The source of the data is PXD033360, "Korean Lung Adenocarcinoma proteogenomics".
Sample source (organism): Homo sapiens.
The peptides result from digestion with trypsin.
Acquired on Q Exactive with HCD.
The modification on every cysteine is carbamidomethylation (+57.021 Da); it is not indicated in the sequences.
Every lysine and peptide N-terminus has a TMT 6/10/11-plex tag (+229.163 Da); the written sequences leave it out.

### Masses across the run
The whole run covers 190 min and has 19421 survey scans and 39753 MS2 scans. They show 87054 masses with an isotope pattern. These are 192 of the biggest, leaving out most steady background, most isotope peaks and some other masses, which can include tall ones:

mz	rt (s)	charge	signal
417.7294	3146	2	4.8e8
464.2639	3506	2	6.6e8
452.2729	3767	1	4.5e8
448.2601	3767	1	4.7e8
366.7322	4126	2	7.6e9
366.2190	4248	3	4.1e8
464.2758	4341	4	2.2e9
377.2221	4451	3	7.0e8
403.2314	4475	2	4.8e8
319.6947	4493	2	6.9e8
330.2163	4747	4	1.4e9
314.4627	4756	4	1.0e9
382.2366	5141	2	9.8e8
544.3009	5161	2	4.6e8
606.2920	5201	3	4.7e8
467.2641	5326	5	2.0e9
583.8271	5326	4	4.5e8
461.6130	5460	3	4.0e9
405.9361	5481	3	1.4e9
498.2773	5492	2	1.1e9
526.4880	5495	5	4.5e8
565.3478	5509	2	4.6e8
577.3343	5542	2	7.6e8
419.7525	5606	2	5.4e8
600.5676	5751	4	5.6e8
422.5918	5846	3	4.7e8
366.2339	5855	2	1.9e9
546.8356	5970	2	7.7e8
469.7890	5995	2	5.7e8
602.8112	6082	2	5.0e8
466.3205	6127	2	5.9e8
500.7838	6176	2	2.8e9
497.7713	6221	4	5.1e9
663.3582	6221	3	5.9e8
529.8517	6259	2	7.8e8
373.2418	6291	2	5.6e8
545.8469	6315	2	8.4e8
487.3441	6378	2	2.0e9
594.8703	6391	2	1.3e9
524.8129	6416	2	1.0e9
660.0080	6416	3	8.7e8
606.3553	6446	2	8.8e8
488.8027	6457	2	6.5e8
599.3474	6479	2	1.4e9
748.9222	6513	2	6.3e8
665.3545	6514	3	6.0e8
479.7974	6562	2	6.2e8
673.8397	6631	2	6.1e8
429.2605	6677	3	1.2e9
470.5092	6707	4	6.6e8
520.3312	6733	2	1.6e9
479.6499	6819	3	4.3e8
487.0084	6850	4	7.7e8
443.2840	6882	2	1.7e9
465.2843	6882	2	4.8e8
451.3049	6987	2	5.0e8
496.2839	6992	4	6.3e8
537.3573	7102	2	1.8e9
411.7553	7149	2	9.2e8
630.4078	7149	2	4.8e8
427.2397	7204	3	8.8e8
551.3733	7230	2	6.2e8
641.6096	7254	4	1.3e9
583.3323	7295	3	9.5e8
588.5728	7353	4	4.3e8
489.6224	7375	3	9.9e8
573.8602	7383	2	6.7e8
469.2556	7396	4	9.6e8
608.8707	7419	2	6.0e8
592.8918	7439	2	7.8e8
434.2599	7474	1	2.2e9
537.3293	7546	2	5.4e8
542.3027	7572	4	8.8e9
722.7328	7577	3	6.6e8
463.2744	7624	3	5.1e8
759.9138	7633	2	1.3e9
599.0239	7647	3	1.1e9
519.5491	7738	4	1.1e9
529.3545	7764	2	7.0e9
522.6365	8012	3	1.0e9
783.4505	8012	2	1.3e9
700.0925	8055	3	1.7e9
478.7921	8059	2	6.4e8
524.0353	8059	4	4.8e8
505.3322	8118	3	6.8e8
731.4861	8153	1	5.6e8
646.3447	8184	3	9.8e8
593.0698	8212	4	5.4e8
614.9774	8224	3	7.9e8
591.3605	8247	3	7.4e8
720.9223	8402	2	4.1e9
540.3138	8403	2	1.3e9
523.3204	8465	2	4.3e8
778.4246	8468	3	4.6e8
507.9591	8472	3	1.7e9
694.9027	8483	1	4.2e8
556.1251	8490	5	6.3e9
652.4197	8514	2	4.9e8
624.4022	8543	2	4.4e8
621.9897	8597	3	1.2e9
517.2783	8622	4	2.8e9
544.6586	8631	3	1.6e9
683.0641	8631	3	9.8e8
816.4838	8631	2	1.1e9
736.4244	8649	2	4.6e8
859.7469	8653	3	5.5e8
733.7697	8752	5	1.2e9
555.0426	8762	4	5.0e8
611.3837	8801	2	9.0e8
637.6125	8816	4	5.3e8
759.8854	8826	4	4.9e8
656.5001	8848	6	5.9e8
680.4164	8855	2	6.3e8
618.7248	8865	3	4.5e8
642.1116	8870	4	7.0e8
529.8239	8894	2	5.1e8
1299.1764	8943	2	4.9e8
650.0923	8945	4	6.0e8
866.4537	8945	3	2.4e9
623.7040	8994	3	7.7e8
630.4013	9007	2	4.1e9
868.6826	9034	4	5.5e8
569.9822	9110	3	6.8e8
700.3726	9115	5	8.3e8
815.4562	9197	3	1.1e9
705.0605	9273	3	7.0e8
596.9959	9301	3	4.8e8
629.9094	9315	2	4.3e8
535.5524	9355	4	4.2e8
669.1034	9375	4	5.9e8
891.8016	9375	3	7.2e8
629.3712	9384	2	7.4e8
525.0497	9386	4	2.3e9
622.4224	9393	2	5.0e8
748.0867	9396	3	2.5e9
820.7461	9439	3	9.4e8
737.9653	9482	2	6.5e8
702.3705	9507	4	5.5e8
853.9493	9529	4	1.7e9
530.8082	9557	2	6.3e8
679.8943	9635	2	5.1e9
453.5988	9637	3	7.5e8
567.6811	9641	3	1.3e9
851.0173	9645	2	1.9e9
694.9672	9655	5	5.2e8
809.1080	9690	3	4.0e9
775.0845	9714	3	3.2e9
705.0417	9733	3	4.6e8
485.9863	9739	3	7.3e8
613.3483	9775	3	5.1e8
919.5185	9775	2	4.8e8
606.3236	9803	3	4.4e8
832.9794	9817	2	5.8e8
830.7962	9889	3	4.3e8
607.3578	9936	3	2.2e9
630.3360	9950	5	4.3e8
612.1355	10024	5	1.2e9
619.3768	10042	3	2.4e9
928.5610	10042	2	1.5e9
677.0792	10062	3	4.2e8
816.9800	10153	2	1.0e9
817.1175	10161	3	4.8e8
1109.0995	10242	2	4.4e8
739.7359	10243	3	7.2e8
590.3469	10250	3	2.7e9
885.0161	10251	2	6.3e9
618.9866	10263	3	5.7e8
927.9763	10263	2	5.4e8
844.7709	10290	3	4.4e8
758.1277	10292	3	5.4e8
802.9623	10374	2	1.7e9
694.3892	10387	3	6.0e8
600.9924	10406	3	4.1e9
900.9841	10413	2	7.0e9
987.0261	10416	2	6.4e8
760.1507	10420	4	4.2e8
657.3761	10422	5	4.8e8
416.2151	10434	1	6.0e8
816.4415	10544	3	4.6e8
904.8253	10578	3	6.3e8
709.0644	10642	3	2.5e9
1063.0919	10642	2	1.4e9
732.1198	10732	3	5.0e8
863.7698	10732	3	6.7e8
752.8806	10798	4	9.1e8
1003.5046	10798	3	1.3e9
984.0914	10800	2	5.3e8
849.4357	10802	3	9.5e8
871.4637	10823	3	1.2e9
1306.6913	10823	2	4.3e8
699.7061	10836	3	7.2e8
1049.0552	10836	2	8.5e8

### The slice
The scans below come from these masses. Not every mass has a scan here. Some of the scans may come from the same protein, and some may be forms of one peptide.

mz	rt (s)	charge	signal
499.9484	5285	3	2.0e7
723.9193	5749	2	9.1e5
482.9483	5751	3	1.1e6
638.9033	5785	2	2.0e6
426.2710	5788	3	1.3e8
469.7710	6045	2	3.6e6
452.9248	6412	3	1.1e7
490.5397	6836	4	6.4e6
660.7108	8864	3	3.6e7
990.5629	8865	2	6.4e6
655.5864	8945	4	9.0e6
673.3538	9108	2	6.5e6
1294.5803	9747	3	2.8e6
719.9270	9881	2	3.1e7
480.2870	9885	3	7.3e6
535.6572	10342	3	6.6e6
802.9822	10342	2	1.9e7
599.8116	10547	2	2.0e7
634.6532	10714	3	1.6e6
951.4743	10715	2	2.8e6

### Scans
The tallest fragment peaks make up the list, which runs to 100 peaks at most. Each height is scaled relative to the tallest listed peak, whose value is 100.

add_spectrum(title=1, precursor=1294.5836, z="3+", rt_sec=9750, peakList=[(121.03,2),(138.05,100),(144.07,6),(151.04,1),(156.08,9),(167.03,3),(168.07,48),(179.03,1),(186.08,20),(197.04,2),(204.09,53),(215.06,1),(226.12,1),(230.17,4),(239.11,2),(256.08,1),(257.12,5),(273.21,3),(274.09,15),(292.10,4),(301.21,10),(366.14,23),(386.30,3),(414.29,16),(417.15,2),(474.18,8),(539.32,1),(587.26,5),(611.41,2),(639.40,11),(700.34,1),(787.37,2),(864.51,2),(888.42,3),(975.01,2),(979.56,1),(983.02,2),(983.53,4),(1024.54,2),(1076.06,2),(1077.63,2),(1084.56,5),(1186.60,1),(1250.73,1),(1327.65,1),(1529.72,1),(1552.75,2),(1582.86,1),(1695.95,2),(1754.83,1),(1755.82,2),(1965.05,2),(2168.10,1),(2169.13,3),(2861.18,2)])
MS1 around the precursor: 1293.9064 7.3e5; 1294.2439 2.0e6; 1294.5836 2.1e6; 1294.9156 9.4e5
Best candidate: ALPQPQNVTSLLGCTH with an N-glycan of about 1915 Da, composition not settled, taking the precursor as the M+2 isotope peak [90%]
From: Hemopexin (HPX, P02790)
Ion assignments: y1 +H at 156.08, y2 +T at 257.12, y3 +C at 417.15, y4 +G at 474.18, y5 +L at 587.26, y6 +L at 700.34, y7 +S at 787.37, y8 +T at 888.42, b1 +A at 301.21, b2 +L at 414.29, b4 +PQ at 639.40, b6 +PQ at 864.51, b8 +NV at 1077.63, y2-H2O at 239.11, a1 at 273.21, a2 at 386.30, a4 at 611.41, oxonium HexNAc fragment at 138.05, oxonium HexNAc fragment at 144.07, oxonium HexNAc-2H2O at 168.07, oxonium HexNAc-H2O at 186.08, oxonium HexNAc at 204.09, oxonium HexHexNAc at 366.14, Y0++ at 983.02, Y1++ at 1084.56, Y0 at 1965.05, Y1 at 2168.10, internal PQ at 226.12, intact tag at 230.17, Y0++ isotope at 983.53

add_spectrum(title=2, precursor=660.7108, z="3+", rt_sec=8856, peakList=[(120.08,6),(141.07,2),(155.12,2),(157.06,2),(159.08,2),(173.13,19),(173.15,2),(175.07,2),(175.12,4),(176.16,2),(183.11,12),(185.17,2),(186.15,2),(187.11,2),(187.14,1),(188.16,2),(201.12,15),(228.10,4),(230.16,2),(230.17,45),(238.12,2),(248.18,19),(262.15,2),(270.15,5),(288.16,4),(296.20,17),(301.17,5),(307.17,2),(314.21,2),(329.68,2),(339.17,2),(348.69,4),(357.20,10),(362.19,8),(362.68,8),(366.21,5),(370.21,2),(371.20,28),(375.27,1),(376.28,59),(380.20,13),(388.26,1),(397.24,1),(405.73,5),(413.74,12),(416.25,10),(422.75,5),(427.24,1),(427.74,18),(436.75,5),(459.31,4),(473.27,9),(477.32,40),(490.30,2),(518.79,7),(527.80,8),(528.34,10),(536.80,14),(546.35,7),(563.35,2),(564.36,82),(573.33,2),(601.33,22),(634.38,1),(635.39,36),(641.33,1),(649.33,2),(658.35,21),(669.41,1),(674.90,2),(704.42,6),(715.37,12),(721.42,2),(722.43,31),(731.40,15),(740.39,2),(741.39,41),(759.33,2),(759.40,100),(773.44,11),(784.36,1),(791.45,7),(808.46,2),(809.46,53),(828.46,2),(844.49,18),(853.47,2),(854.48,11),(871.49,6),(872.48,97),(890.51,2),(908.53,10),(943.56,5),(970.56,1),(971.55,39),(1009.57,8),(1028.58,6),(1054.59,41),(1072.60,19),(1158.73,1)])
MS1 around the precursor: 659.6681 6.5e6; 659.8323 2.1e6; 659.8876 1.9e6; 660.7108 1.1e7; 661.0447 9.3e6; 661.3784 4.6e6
Best candidate: WGQGTLVTVSSASTK [99%]
From: Immunoglobulin gamma-1 heavy chain (P0DOX5)
Ion assignments: y1 +K at 376.28, y2 +T at 477.32, y3 +S at 564.36, y4 +A at 635.39, y5 +S at 722.43, y6 +S at 809.46, y7 +V at 908.53, y8 +T at 1009.57, b1 +W at 416.25, b2 +G at 473.27, b3 +Q at 601.33, b4 +G at 658.35, b5 +T at 759.40, b6 +L at 872.48, b7 +V at 971.55, b8 +T at 1072.60, y2-H2O at 459.31, y2-H2O++ at 230.16, y3-H2O at 546.35, y5-H2O at 704.42, y6-H2O at 791.45, y7-H2O at 890.51, b4-NH3 at 641.33, b5-H2O at 741.39, b6-H2O at 854.48, b8-H2O at 1054.59, a1 at 388.26, a3 at 573.33, a5 at 731.40, a6 at 844.49, a7 at 943.56, internal GT-H2O at 141.07, internal SS-H2O at 157.06, internal GT at 159.08, internal VT-CO at 173.13, internal SS at 175.07, internal VT-H2O at 183.11, internal VS at 187.11, internal VT at 201.12, internal TVS-H2O at 270.15, internal TVS at 288.16, internal TLV-H2O at 296.20, internal TLV at 314.21, intact tag at 230.17

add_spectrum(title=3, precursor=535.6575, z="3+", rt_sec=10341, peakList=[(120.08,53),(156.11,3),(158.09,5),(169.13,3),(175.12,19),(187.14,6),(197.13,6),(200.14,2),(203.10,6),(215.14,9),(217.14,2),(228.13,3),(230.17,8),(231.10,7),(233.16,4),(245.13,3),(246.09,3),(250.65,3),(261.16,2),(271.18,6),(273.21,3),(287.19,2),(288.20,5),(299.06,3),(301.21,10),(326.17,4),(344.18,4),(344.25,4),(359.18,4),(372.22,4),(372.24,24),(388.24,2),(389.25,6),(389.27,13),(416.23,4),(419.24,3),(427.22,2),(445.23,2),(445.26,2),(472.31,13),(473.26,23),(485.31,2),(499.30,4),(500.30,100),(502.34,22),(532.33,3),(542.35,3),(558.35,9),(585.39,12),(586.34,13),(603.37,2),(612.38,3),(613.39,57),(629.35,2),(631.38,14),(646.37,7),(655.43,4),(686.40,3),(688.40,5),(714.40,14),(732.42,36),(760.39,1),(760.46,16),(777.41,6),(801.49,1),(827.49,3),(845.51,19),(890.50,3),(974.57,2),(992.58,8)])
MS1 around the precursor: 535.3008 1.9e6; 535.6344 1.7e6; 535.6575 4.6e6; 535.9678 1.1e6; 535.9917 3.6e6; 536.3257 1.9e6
Best candidate: AAQIFITELTLR [99%]
From: Nuclear transcription factor Y subunit gamma (NFYC, Q13952)
Ion assignments: y1 +R at 175.12, y2 +L at 288.20, y3 +T at 389.25, y4 +L at 502.34, y5 +E at 631.38, y6 +T at 732.42, y7 +I at 845.51, y8 +F at 992.58, b1 +A at 301.21, b2 +A at 372.24, b3 +Q at 500.30, b4 +I at 613.39, b5 +F at 760.46, y1-NH3 at 158.09, y2-NH3 at 271.18, y3-NH3 at 372.22, y4-NH3 at 485.31, y7-H2O at 827.49, a1 at 273.21, a2 at 344.25, a3 at 472.31, a4 at 585.39, internal IT-CO at 187.14, internal IT-H2O at 197.13, internal TE-CO at 203.10, internal IT at 215.14, internal TE at 231.10, internal IF-CO at 233.16, internal IF at 261.16, internal ITE-H2O at 326.17, internal ITE at 344.18, internal TELT at 445.23, immonium F at 120.08, intact tag at 230.17
Probably co-isolated: GEGLQLMNLMLR (3+, m/z 535.30): b2 at 416.23, y3 at 419.24, b3 at 473.26, y4 at 532.33, b4 at 586.34, y5 at 646.37, b5 at 714.40, y6 at 777.41, y7 at 890.50

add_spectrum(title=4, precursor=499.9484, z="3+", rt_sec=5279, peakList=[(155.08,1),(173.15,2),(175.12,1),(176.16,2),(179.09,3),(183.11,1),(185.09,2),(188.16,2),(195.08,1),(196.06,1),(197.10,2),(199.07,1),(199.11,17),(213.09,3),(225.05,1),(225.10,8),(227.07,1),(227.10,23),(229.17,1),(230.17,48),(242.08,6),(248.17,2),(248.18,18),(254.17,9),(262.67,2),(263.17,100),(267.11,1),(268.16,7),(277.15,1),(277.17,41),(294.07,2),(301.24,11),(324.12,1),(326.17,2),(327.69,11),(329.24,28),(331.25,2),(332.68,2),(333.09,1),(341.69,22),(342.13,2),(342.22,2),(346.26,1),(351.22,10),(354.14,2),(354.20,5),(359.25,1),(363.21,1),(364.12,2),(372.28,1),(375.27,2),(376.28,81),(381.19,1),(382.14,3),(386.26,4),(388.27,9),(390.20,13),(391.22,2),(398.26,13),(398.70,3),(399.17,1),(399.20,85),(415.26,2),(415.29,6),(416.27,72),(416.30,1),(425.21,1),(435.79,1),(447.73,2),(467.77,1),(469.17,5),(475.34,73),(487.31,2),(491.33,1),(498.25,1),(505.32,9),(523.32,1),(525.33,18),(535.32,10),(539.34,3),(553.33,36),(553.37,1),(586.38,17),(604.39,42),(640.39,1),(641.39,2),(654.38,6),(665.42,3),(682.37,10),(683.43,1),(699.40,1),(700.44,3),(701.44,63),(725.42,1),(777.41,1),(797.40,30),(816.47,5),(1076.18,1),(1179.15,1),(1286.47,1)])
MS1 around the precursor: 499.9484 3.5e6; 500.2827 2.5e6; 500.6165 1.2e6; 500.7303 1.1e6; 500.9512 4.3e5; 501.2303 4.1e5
Best candidate: VSHEDPEVK [99%]
From: Immunoglobulin gamma-1 heavy chain (P0DOX5) (or a close relative)
Ion assignments: y1 +K at 376.28, y2 +V at 475.34, y3 +E at 604.39, y4 +P at 701.44, y4++ at 351.22, y5 +D at 816.47, b1 +V at 329.24, b2 +S at 416.27, b3 +H at 553.33, b3++ at 277.17, b4 +E at 682.37, b4++ at 341.69, b5 +D at 797.40, b5++ at 399.20, b6++ +P at 447.73, y1-NH3 at 359.25, y3-H2O at 586.38, y4-H2O at 683.43, y4-H2O++ at 342.22, b2-H2O at 398.26, b3-H2O at 535.32, b3-H2O++ at 268.16, b4-H2O++ at 332.68, b5-H2O++ at 390.20, a1 at 301.24, a2 at 388.27, a3 at 525.33, a4 at 654.38, internal DP-CO at 185.09, internal SH-CO at 197.10, internal PE-CO at 199.11, internal DP at 213.09, internal SH at 225.10, internal PE at 227.10, internal HE at 267.11, internal EDP-H2O at 324.12, internal PEV at 326.17, internal EDP at 342.13, internal SHE at 354.14, internal HED-H2O at 364.12, internal HED at 382.14, internal SHED at 469.17, intact tag at 230.17

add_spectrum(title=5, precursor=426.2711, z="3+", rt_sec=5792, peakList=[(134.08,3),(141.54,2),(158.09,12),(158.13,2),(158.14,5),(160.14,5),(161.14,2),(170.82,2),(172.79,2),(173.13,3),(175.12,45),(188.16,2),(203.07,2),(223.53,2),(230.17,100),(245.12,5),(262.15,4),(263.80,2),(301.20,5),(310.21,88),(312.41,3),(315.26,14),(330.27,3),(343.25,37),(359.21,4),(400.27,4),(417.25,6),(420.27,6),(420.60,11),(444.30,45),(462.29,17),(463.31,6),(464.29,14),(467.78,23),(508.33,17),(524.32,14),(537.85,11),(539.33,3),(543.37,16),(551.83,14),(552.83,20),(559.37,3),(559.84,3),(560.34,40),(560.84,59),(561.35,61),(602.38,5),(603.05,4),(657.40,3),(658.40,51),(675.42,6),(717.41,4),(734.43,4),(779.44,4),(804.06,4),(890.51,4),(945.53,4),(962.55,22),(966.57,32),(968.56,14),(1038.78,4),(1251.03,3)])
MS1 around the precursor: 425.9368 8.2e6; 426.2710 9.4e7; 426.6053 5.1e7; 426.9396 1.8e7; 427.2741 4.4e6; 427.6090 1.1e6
Best candidate: LTVDKSR [99%]
From: Immunoglobulin gamma-1 heavy chain (P0DOX5) (or a close relative)
Ion assignments: y1 +R at 175.12, y2 +S at 262.15, y3++ +K at 310.21, y4 +D at 734.43, y5++ +V at 417.25, y6++ +T at 467.78, b1 +L at 343.25, b2 +T at 444.30, b3 +V at 543.37, b4 +D at 658.40, b5++ +K at 508.33, y1-NH3 at 158.09, y2-NH3 at 245.12, y3-NH3 at 602.38, y3-H2O++ at 301.20, y4-NH3 at 717.41, y4-NH3++ at 359.21, a1 at 315.26, precursor-H2O+++ at 420.27, intact tag at 230.17

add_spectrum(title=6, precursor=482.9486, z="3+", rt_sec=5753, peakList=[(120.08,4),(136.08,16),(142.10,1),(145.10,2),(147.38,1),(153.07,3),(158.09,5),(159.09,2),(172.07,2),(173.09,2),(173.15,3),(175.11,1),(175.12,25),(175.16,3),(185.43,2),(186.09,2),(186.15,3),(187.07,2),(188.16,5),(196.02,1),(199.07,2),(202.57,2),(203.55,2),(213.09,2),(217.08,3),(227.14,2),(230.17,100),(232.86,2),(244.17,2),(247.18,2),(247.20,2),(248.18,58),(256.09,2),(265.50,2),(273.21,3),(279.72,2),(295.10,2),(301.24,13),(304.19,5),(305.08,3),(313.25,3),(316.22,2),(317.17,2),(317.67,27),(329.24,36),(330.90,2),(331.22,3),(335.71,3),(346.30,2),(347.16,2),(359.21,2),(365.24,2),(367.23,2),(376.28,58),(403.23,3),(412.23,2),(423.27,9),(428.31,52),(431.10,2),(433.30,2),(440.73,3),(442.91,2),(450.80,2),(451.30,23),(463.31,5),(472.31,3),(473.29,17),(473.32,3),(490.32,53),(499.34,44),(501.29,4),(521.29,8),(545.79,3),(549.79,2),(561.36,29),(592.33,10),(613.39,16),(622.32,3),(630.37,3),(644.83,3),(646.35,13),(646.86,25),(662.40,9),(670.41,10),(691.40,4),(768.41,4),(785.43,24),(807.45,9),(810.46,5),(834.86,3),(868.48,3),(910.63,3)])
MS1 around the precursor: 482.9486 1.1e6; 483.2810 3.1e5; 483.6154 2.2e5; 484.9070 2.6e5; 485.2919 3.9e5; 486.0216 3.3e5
Best candidate: VVANGDTANK [99%]
From: Methylthioribose-1-phosphate isomerase (MRI1, Q9BV20)
Ion assignments: y1 +K at 376.28, y2 +N at 490.32, y3 +A at 561.36, y4 +T at 662.40, b1 +V at 329.24, b2 +V at 428.31, b3 +A at 499.34, b4 +N at 613.39, b5 +G at 670.41, b6 +D at 785.43, y2-H2O at 472.31, y2-NH3 at 473.29, b6-NH3 at 768.41, b7-H2O at 868.48, a1 at 301.24, internal TA-CO at 145.10, internal AN-CO at 158.09, internal NG at 172.07, internal TA at 173.09, internal AN at 186.09, internal DT-H2O at 199.07, internal DT at 217.08, intact tag at 230.17

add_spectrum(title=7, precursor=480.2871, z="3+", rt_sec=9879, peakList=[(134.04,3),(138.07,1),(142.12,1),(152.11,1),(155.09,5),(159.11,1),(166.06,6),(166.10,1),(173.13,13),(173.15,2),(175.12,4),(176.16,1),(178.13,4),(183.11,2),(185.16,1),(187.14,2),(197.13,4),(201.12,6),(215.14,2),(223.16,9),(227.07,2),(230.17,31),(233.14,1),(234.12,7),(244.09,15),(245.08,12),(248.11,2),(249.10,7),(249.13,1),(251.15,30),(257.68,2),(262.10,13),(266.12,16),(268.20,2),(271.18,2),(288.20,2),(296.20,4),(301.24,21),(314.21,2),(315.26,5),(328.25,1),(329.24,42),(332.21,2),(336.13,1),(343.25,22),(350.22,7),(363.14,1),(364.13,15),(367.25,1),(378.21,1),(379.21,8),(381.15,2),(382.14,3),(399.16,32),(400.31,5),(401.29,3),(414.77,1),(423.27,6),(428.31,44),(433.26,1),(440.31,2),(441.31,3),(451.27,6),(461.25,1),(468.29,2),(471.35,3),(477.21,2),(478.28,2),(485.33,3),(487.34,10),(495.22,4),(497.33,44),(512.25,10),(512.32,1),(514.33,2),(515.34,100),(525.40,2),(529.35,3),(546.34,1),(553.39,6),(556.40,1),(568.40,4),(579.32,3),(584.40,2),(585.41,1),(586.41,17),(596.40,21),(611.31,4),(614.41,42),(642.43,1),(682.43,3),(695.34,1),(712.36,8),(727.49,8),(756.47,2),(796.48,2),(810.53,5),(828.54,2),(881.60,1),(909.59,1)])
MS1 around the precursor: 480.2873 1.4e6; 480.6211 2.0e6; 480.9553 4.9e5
Best candidate: VVSVLTVLHQD [99%]
From: Immunoglobulin gamma-1 heavy chain (P0DOX5) (or a close relative)
Ion assignments: y1 +D at 134.04, y2 +Q at 262.10, y3 +H at 399.16, y4 +L at 512.25, y5 +V at 611.31, y6 +T at 712.36, b1 +V at 329.24, b2 +V at 428.31, b3 +S at 515.34, b4 +V at 614.41, b5 +L at 727.49, b6 +T at 828.54, y2-H2O at 244.09, y2-NH3 at 245.08, y3-H2O at 381.15, y3-NH3 at 382.14, y4-NH3 at 495.22, y4-NH3++ at 248.11, y6-NH3 at 695.34, b3-H2O at 497.33, b4-H2O at 596.40, b6-H2O at 810.53, b7-H2O at 909.59, a1 at 301.24, a2 at 400.31, a3 at 487.34, a4 at 586.41, internal TV-CO at 173.13, internal TV-H2O at 183.11, internal LT-CO at 187.14, internal LT-H2O at 197.13, internal TV at 201.12, internal LT at 215.14, internal LH-CO at 223.16, internal LH at 251.15, internal HQ at 266.12, internal VLT-H2O at 296.20, internal VLT at 314.21, internal VLH at 350.22, internal LHQ at 379.21, internal TVLH at 451.27, internal VLHQ at 478.28, intact tag at 230.17

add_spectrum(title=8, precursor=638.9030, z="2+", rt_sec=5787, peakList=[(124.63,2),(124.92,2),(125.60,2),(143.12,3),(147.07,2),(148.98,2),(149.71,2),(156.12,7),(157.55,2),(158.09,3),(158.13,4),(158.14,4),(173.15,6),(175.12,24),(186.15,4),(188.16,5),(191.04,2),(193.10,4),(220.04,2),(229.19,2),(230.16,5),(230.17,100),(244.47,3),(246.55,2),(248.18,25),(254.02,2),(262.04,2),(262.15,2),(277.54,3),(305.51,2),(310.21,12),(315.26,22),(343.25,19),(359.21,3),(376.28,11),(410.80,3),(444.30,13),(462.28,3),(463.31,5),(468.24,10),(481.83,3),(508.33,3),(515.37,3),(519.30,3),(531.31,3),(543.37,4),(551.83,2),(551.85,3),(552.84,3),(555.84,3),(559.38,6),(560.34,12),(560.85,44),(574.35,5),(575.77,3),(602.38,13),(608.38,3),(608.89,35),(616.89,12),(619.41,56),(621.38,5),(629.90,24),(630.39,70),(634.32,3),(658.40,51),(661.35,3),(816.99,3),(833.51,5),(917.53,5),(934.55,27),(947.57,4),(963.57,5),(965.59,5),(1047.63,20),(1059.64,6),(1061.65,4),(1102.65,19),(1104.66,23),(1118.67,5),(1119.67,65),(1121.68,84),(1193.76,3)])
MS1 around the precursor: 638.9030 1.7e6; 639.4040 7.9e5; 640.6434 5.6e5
The same neutral mass as scan 5, at another charge and at about the same time. The peaks in common include that scan's b1, b2, b3, b4, b5++, y1 and y2.
Best candidate: LTVDKSR [95%]
From: Immunoglobulin gamma-1 heavy chain (P0DOX5) (or a close relative)
Ion assignments: y1 +R at 175.12, y2 +S at 262.15, y3 +K at 619.41, y5 +VD at 833.51, y6 +T at 934.55, b1 +L at 343.25, b2 +T at 444.30, b3 +V at 543.37, b4 +D at 658.40, b5++ +K at 508.33, b6++ +S at 551.85, y1-NH3 at 158.09, y3-NH3 at 602.38, y4-NH3++ at 359.21, y6-NH3 at 917.53, a1 at 315.26, a3 at 515.37, precursor-H2O++ at 629.90, precursor-NH3++ at 630.39, intact tag at 230.17

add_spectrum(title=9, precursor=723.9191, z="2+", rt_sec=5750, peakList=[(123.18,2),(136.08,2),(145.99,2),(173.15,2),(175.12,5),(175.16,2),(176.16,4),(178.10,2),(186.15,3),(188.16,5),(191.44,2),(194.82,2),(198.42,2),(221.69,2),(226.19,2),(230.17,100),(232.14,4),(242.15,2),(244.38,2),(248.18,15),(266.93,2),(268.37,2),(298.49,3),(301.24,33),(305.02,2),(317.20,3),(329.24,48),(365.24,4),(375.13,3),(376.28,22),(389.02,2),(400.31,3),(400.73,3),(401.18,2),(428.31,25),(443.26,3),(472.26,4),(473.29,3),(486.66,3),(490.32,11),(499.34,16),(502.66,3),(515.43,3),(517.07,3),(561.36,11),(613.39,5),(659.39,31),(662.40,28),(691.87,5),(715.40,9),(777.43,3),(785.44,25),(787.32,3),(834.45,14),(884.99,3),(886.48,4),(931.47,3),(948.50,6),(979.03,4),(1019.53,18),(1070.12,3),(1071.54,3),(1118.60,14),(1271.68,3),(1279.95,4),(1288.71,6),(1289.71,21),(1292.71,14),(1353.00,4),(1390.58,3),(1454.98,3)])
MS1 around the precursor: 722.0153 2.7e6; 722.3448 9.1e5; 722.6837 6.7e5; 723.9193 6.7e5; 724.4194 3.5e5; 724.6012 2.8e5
Same neutral mass as scan 6, at another charge and at about the same time. The peaks in common include that scan's b2, b3, b4, b6, y1, y2, y3 and y4.
Best candidate: VVANGDTANK [99%]
From: Methylthioribose-1-phosphate isomerase (MRI1, Q9BV20)
Ion assignments: y1 +K at 376.28, y2 +N at 490.32, y3 +A at 561.36, y4 +T at 662.40, y5 +D at 777.43, y6 +G at 834.45, y7 +N at 948.50, y8 +A at 1019.53, y9 +V at 1118.60, b1 +V at 329.24, b2 +V at 428.31, b3 +A at 499.34, b4 +N at 613.39, b6 +GD at 785.44, b7 +T at 886.48, y2-NH3 at 473.29, y7-NH3 at 931.47, a1 at 301.24, a2 at 400.31, precursor-NH3++ at 715.40, intact tag at 230.17

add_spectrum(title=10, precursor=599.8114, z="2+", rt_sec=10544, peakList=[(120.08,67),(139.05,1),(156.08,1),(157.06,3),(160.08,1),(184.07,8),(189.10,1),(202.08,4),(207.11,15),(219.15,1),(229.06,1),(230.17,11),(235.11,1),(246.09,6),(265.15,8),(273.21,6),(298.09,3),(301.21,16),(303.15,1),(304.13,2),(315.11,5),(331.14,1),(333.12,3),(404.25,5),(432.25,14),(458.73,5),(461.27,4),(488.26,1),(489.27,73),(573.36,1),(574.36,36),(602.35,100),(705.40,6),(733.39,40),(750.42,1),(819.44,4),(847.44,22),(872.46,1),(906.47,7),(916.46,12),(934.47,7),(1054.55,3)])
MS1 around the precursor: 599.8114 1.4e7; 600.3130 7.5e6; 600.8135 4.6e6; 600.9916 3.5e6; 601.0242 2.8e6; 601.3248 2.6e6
Best candidate: AMGIMNSFV [99%]
From: Histone H2B type 1-D (H2BC5, P58876) (or a close relative)
Ion assignments: y2 +FV at 265.15, b1 +A at 301.21, b2 +M at 432.25, b3 +G at 489.27, b4 +I at 602.35, b5 +M at 733.39, b6 +N at 847.44, b7 +S at 934.47, b7-H2O at 916.46, a1 at 273.21, a2 at 404.25, a3 at 461.27, a4 at 574.36, a5 at 705.40, a6 at 819.44, a7 at 906.47, internal NS-H2O at 184.07, internal NS at 202.08, internal SF-CO at 207.11, internal SF at 235.11, internal MN at 246.09, internal MNS-H2O at 315.11, internal MNS at 333.12, immonium F at 120.08, intact tag at 230.17

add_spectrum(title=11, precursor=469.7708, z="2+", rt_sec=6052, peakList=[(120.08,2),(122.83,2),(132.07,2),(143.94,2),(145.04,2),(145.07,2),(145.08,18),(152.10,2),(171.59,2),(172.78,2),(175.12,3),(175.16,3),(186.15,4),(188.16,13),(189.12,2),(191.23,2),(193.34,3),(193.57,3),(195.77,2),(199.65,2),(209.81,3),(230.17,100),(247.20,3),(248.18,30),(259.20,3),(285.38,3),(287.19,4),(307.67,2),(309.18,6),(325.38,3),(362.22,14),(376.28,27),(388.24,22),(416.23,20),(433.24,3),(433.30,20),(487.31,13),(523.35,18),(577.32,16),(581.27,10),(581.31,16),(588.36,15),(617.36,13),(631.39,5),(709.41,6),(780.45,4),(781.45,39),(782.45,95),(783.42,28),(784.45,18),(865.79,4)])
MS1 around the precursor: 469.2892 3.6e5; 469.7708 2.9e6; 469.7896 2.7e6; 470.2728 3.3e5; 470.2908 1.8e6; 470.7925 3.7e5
Best candidate: no confident match

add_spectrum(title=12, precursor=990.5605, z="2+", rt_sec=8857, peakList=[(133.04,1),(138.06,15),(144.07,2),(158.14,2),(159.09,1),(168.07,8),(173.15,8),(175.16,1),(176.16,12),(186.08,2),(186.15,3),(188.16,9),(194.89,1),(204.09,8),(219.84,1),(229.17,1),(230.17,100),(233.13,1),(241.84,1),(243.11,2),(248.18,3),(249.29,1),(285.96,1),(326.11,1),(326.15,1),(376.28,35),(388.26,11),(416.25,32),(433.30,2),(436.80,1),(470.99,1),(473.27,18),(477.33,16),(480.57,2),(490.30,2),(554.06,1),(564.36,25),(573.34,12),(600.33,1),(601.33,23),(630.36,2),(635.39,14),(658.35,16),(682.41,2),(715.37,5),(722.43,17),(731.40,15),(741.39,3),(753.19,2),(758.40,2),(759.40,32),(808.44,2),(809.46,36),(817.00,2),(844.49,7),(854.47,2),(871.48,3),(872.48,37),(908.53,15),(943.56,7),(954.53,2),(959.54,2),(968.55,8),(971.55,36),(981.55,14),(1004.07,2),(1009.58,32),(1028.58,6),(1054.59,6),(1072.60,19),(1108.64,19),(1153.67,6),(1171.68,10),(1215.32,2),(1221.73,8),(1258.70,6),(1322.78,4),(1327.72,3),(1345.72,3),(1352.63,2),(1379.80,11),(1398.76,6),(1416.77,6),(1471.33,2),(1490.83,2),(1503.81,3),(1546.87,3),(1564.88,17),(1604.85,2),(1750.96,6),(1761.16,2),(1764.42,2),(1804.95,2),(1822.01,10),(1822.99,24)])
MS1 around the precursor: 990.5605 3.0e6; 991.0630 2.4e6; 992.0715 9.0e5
The same neutral mass as scan 2, in a different charge state and at about the same time. Recurring here: that scan's y1, y2, y3, y4, y5, y6, y7 and y8.
Best candidate: WGQGTLVTVSSASTK [99%]
From: Immunoglobulin gamma-1 heavy chain (P0DOX5)
Ion assignments: y1 +K at 376.28, y2 +T at 477.33, y3 +S at 564.36, y4 +A at 635.39, y5 +S at 722.43, y6 +S at 809.46, y7 +V at 908.53, y8 +T at 1009.58, y9 +V at 1108.64, y10 +L at 1221.73, y11 +T at 1322.78, y12 +G at 1379.80, y14 +GQ at 1564.88, b1 +W at 416.25, b2 +G at 473.27, b3 +Q at 601.33, b4 +G at 658.35, b5 +T at 759.40, b6 +L at 872.48, b7 +V at 971.55, b8 +T at 1072.60, b9 +V at 1171.68, b10 +S at 1258.70, b12 +SA at 1416.77, b13 +S at 1503.81, b14 +T at 1604.85, y13-NH3 at 1490.83, y14-H2O at 1546.87, b5-H2O at 741.39, b6-H2O at 854.47, b7-NH3 at 954.53, b8-H2O at 1054.59, b9-H2O at 1153.67, b11-H2O at 1327.72, b12-H2O at 1398.76, a1 at 388.26, a3 at 573.34, a4 at 630.36, a5 at 731.40, a6 at 844.49, a7 at 943.56, precursor-H2O++ at 981.55, internal GQG at 243.11, immonium W at 159.09, intact tag at 230.17

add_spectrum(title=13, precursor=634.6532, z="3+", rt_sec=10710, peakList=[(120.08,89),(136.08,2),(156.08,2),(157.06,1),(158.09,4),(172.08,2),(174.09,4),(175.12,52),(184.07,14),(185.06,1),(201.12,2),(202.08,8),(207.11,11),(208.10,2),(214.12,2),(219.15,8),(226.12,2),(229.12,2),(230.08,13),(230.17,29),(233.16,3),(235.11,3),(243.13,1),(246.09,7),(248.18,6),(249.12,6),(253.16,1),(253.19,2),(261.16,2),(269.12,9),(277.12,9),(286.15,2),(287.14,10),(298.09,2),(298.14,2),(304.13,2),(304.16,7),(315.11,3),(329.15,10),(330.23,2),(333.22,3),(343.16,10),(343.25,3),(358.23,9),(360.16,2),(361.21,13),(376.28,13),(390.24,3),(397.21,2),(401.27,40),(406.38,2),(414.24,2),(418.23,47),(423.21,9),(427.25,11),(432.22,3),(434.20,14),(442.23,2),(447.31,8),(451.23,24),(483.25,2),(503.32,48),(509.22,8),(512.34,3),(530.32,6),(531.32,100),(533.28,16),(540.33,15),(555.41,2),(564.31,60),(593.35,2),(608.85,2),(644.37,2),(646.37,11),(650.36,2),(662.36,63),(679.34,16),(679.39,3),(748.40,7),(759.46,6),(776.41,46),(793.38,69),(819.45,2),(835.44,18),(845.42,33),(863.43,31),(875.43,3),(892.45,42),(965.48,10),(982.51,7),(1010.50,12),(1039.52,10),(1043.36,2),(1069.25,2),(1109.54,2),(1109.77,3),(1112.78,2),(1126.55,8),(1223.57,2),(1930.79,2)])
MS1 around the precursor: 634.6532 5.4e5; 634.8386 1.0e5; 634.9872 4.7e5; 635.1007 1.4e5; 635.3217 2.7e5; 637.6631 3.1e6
Best candidate: MGIMNSFVNDIFER [99%]
From: Histone H2B type 1-D (H2BC5, P58876) (or a close relative)
Ion assignments: y1 +R at 175.12, y2 +E at 304.16, y3 +F at 451.23, y3++ at 226.12, y4 +I at 564.31, y5 +D at 679.34, y6 +N at 793.38, y7 +V at 892.45, y8 +F at 1039.52, y9 +S at 1126.55, b1 +M at 361.21, b2 +G at 418.23, b3 +I at 531.32, b4 +M at 662.36, b5 +N at 776.41, b6 +S at 863.43, b7 +F at 1010.50, y1-NH3 at 158.09, y2-H2O at 286.15, y2-NH3 at 287.14, y3-NH3 at 434.20, y7-NH3 at 875.43, y10-NH3 at 1223.57, b6-H2O at 845.42, a1 at 333.22, a2 at 390.24, a3 at 503.32, a5 at 748.40, a6 at 835.44, a7 at 982.51, internal NS-CO at 174.09, internal NS-H2O at 184.07, internal DI-CO at 201.12, internal NS at 202.08, internal SF-CO at 207.11, internal VN at 214.12, internal DI at 229.12, internal ND at 230.08, internal IF-CO at 233.16, internal SF at 235.11, internal MN at 246.09, internal FE-CO at 249.12, internal IF at 261.16, internal FE at 277.12, internal VND at 329.15, internal NDI at 343.16, internal VNDI at 442.23, immonium F at 120.08, intact tag at 230.17

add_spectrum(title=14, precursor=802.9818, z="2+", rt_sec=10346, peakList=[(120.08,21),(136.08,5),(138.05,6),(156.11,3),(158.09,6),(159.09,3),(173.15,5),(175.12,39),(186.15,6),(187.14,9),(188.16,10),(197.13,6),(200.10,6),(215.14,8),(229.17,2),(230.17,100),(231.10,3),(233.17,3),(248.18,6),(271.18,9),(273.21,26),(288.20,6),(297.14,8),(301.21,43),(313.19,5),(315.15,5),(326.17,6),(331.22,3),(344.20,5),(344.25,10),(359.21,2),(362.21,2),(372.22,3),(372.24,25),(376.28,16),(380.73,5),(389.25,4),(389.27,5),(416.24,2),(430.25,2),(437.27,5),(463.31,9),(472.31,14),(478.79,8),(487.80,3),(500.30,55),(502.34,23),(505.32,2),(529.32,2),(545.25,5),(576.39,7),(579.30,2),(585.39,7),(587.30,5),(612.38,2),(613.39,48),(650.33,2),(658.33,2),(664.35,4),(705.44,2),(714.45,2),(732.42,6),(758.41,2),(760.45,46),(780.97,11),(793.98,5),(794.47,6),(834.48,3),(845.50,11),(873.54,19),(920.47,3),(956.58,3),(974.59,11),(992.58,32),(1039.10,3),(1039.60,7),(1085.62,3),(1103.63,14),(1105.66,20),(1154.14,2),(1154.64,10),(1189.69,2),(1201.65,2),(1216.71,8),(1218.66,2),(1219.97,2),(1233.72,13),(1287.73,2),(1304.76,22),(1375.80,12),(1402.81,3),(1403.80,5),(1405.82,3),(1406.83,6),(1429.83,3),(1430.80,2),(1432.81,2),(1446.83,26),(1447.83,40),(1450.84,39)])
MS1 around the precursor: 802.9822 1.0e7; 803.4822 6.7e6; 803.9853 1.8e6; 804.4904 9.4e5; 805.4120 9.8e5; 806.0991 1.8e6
The same neutral mass as scan 3, at another charge and at about the same time. Shared peaks include that scan's b5, y1, y2, y3, y4, y6, y7 and y8.
Best candidate: AAQIFITELTLR [99%]
From: Nuclear transcription factor Y subunit gamma (NFYC, Q13952)
Ion assignments: y1 +R at 175.12, y2 +L at 288.20, y3 +T at 389.25, y4 +L at 502.34, y6 +TE at 732.42, y7 +I at 845.50, y8 +F at 992.58, y9 +I at 1105.66, y10 +Q at 1233.72, y11 +A at 1304.76, b1 +A at 301.21, b2 +A at 372.24, b3 +Q at 500.30, b4 +I at 613.39, b5 +F at 760.45, b6 +I at 873.54, b7 +T at 974.59, b8 +E at 1103.63, b9 +L at 1216.71, y1-NH3 at 158.09, y2-NH3 at 271.18, y3-NH3 at 372.22, y11-NH3 at 1287.73, b7-H2O at 956.58, b8-H2O at 1085.62, a1 at 273.21, a2 at 344.25, a3 at 472.31, a4 at 585.39, precursor-H2O++ at 793.98, precursor-NH3++ at 794.47, internal IT-CO at 187.14, internal IT-H2O at 197.13, internal AQ at 200.10, internal IT at 215.14, internal TE at 231.10, internal AQI at 313.19, internal FIT-H2O at 344.20, internal FIT at 362.21, immonium F at 120.08, intact tag at 230.17

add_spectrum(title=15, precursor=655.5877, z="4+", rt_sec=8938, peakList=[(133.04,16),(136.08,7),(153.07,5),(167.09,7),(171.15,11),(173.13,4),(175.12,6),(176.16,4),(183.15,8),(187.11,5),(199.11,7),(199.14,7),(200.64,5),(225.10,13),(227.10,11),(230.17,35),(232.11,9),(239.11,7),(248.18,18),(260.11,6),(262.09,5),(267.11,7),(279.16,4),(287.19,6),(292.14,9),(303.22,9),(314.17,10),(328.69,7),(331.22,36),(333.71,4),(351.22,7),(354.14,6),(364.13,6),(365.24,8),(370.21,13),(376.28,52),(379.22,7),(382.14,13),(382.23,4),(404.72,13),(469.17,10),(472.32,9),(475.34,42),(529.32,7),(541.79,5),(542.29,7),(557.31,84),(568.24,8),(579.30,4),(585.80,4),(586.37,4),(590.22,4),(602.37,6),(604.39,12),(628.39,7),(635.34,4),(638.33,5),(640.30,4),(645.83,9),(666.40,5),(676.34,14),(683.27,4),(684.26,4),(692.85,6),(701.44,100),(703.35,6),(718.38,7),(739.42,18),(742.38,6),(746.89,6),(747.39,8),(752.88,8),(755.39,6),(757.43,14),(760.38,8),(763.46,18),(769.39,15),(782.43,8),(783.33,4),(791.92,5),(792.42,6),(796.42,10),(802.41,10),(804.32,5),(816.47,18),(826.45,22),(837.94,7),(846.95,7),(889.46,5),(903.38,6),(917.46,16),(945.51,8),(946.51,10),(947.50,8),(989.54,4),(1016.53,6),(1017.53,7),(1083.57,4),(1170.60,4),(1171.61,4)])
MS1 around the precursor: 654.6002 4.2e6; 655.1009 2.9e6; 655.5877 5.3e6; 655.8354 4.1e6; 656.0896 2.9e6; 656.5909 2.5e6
Against scan 4, the neutral mass is about 1121.50 Da heavier. Recurring here: that scan's y1, y2, y3, y4, y4++ and y5.
Best candidate: TPEVTCVVVDVSHEDPEVK with a sodium ion in place of a proton (+21.982 Da); the site is not settled [90%]
From: Immunoglobulin gamma-1 heavy chain (P0DOX5) (or a close relative)
Ion assignments: y1 +K at 376.28, y2 +V at 475.34, y3 +E at 604.39, y4 +P at 701.44, y4++ at 351.22, y5 +D at 816.47, y6 +E at 945.51, y7++ +H at 541.79, y10++ +D(+21.98)VS at 703.35, y11++ +V at 752.88, y12++ +V at 802.41, b1 +T at 331.22, b3 +PE at 557.31, b5 +VT at 757.43, b6 +C at 917.46, b7 +V at 1016.53, y3-H2O at 586.37, b5-H2O at 739.42, a1 at 303.22, a3 at 529.32, a6 at 889.46, internal VV-CO at 171.15, internal VS at 187.11, internal PE-CO at 199.11, internal VV at 199.14, internal SH at 225.10, internal PE at 227.10, internal CV-CO at 232.11, internal HE-CO at 239.11, internal CV at 260.11, internal TC at 262.09, internal HE at 267.11, internal SHE at 354.14, internal HED-H2O at 364.13, internal HED at 382.14, internal SHED at 469.17, immonium C(cam) at 133.04, intact tag at 230.17, y7++ isotope at 542.29, y6 isotope at 946.51, b7 isotope at 1017.53

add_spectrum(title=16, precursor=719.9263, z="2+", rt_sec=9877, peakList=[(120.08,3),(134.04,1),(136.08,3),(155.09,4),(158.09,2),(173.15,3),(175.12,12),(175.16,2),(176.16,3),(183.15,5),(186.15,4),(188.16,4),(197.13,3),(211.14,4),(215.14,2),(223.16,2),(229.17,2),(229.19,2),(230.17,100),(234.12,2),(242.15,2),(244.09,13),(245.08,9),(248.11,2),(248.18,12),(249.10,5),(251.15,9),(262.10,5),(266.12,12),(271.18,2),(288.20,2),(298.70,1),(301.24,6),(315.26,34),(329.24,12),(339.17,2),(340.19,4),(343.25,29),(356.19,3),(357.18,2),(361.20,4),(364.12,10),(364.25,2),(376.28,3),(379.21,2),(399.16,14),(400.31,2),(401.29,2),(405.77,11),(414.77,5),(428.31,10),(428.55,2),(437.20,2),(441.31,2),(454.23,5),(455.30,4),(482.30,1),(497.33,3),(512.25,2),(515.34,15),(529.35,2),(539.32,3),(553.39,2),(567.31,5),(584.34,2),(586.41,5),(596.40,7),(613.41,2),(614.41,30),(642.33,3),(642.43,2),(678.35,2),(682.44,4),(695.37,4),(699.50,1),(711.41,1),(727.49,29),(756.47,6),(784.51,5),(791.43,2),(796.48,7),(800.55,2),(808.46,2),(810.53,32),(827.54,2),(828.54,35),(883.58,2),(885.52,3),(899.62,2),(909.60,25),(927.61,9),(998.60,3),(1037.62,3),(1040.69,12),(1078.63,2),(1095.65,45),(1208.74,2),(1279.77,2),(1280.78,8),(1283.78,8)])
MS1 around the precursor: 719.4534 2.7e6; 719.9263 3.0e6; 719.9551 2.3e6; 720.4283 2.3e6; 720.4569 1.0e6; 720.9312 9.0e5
Same neutral mass as scan 7, at another charge and at about the same time. The peaks in common include that scan's b3, b4, b5, b6, y1, y2, y3 and y4.
Best candidate: VVSVLTVLHQD [99%]
From: Immunoglobulin gamma-1 heavy chain (P0DOX5) (or a close relative)
Ion assignments: y1 +D at 134.04, y2 +Q at 262.10, y3 +H at 399.16, y4 +L at 512.25, b1 +V at 329.24, b2 +V at 428.31, b3 +S at 515.34, b4 +V at 614.41, b5 +L at 727.49, b6 +T at 828.54, b7 +V at 927.61, b8 +L at 1040.69, y2-H2O at 244.09, y2-NH3 at 245.08, b3-H2O at 497.33, b4-H2O at 596.40, b6-H2O at 810.53, b7-H2O at 909.60, a1 at 301.24, a2 at 400.31, a4 at 586.41, a5 at 699.50, a6 at 800.55, a7 at 899.62, precursor-NH3++ at 711.41, internal LHQ at 379.21, intact tag at 230.17

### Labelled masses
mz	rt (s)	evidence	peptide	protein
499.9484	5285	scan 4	VSHEDPEVK	Immunoglobulin gamma-1 heavy chain (P0DOX5) (or a close relative)
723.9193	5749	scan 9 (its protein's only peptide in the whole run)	VVANGDTANK	MRI1 (rests on one peptide)
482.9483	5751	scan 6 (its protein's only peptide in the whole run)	VVANGDTANK	MRI1 (rests on one peptide)
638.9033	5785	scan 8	LTVDKSR	Immunoglobulin gamma-1 heavy chain (P0DOX5) (or a close relative)
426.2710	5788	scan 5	LTVDKSR	Immunoglobulin gamma-1 heavy chain (P0DOX5) (or a close relative)
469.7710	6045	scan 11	unknown	-
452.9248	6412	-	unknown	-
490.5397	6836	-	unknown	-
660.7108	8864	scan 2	WGQGTLVTVSSASTK	Immunoglobulin gamma-1 heavy chain (P0DOX5)
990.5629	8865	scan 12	WGQGTLVTVSSASTK	Immunoglobulin gamma-1 heavy chain (P0DOX5)
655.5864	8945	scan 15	TPEVTCVVVDVSHEDPEVK and a sodium ion in place of a proton (+21.982 Da), position not fixed by the fragments	Immunoglobulin gamma-1 heavy chain (P0DOX5) (or a close relative)
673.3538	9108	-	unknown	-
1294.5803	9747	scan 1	ALPQPQNVTSLLGCTH carrying about 1915 Da of N-glycan of unsettled composition, taking the precursor as the M+2 isotope peak	HPX
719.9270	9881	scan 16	VVSVLTVLHQD	Immunoglobulin gamma-1 heavy chain (P0DOX5) (or a close relative)
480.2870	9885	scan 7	VVSVLTVLHQD	Immunoglobulin gamma-1 heavy chain (P0DOX5) (or a close relative)
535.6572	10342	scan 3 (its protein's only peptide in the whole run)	AAQIFITELTLR	NFYC (rests on one peptide)
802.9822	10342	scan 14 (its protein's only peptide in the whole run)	AAQIFITELTLR	NFYC (rests on one peptide)
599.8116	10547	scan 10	AMGIMNSFV	H2BC5 (or a close relative)
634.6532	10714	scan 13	MGIMNSFVNDIFER	H2BC5 (or a close relative)
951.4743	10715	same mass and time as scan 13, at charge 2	MGIMNSFVNDIFER	H2BC5 (or a close relative)

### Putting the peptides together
- Scans 2, 4, 5, 7, 8, 12, 15 and 16: 5 peptides of Immunoglobulin gamma-1 heavy chain (P0DOX5). These scans cover residues 109-123, 258-276, 304-314 and 412-418 of its 449 residues. 4 of the peptides could also come from a close relative.
- Scans 10 and 13: 2 peptides of Histone H2B type 1-D (H2BC5, P58876). These scans cover residues 59-73 of its 126 residues. Each could also come from a close relative.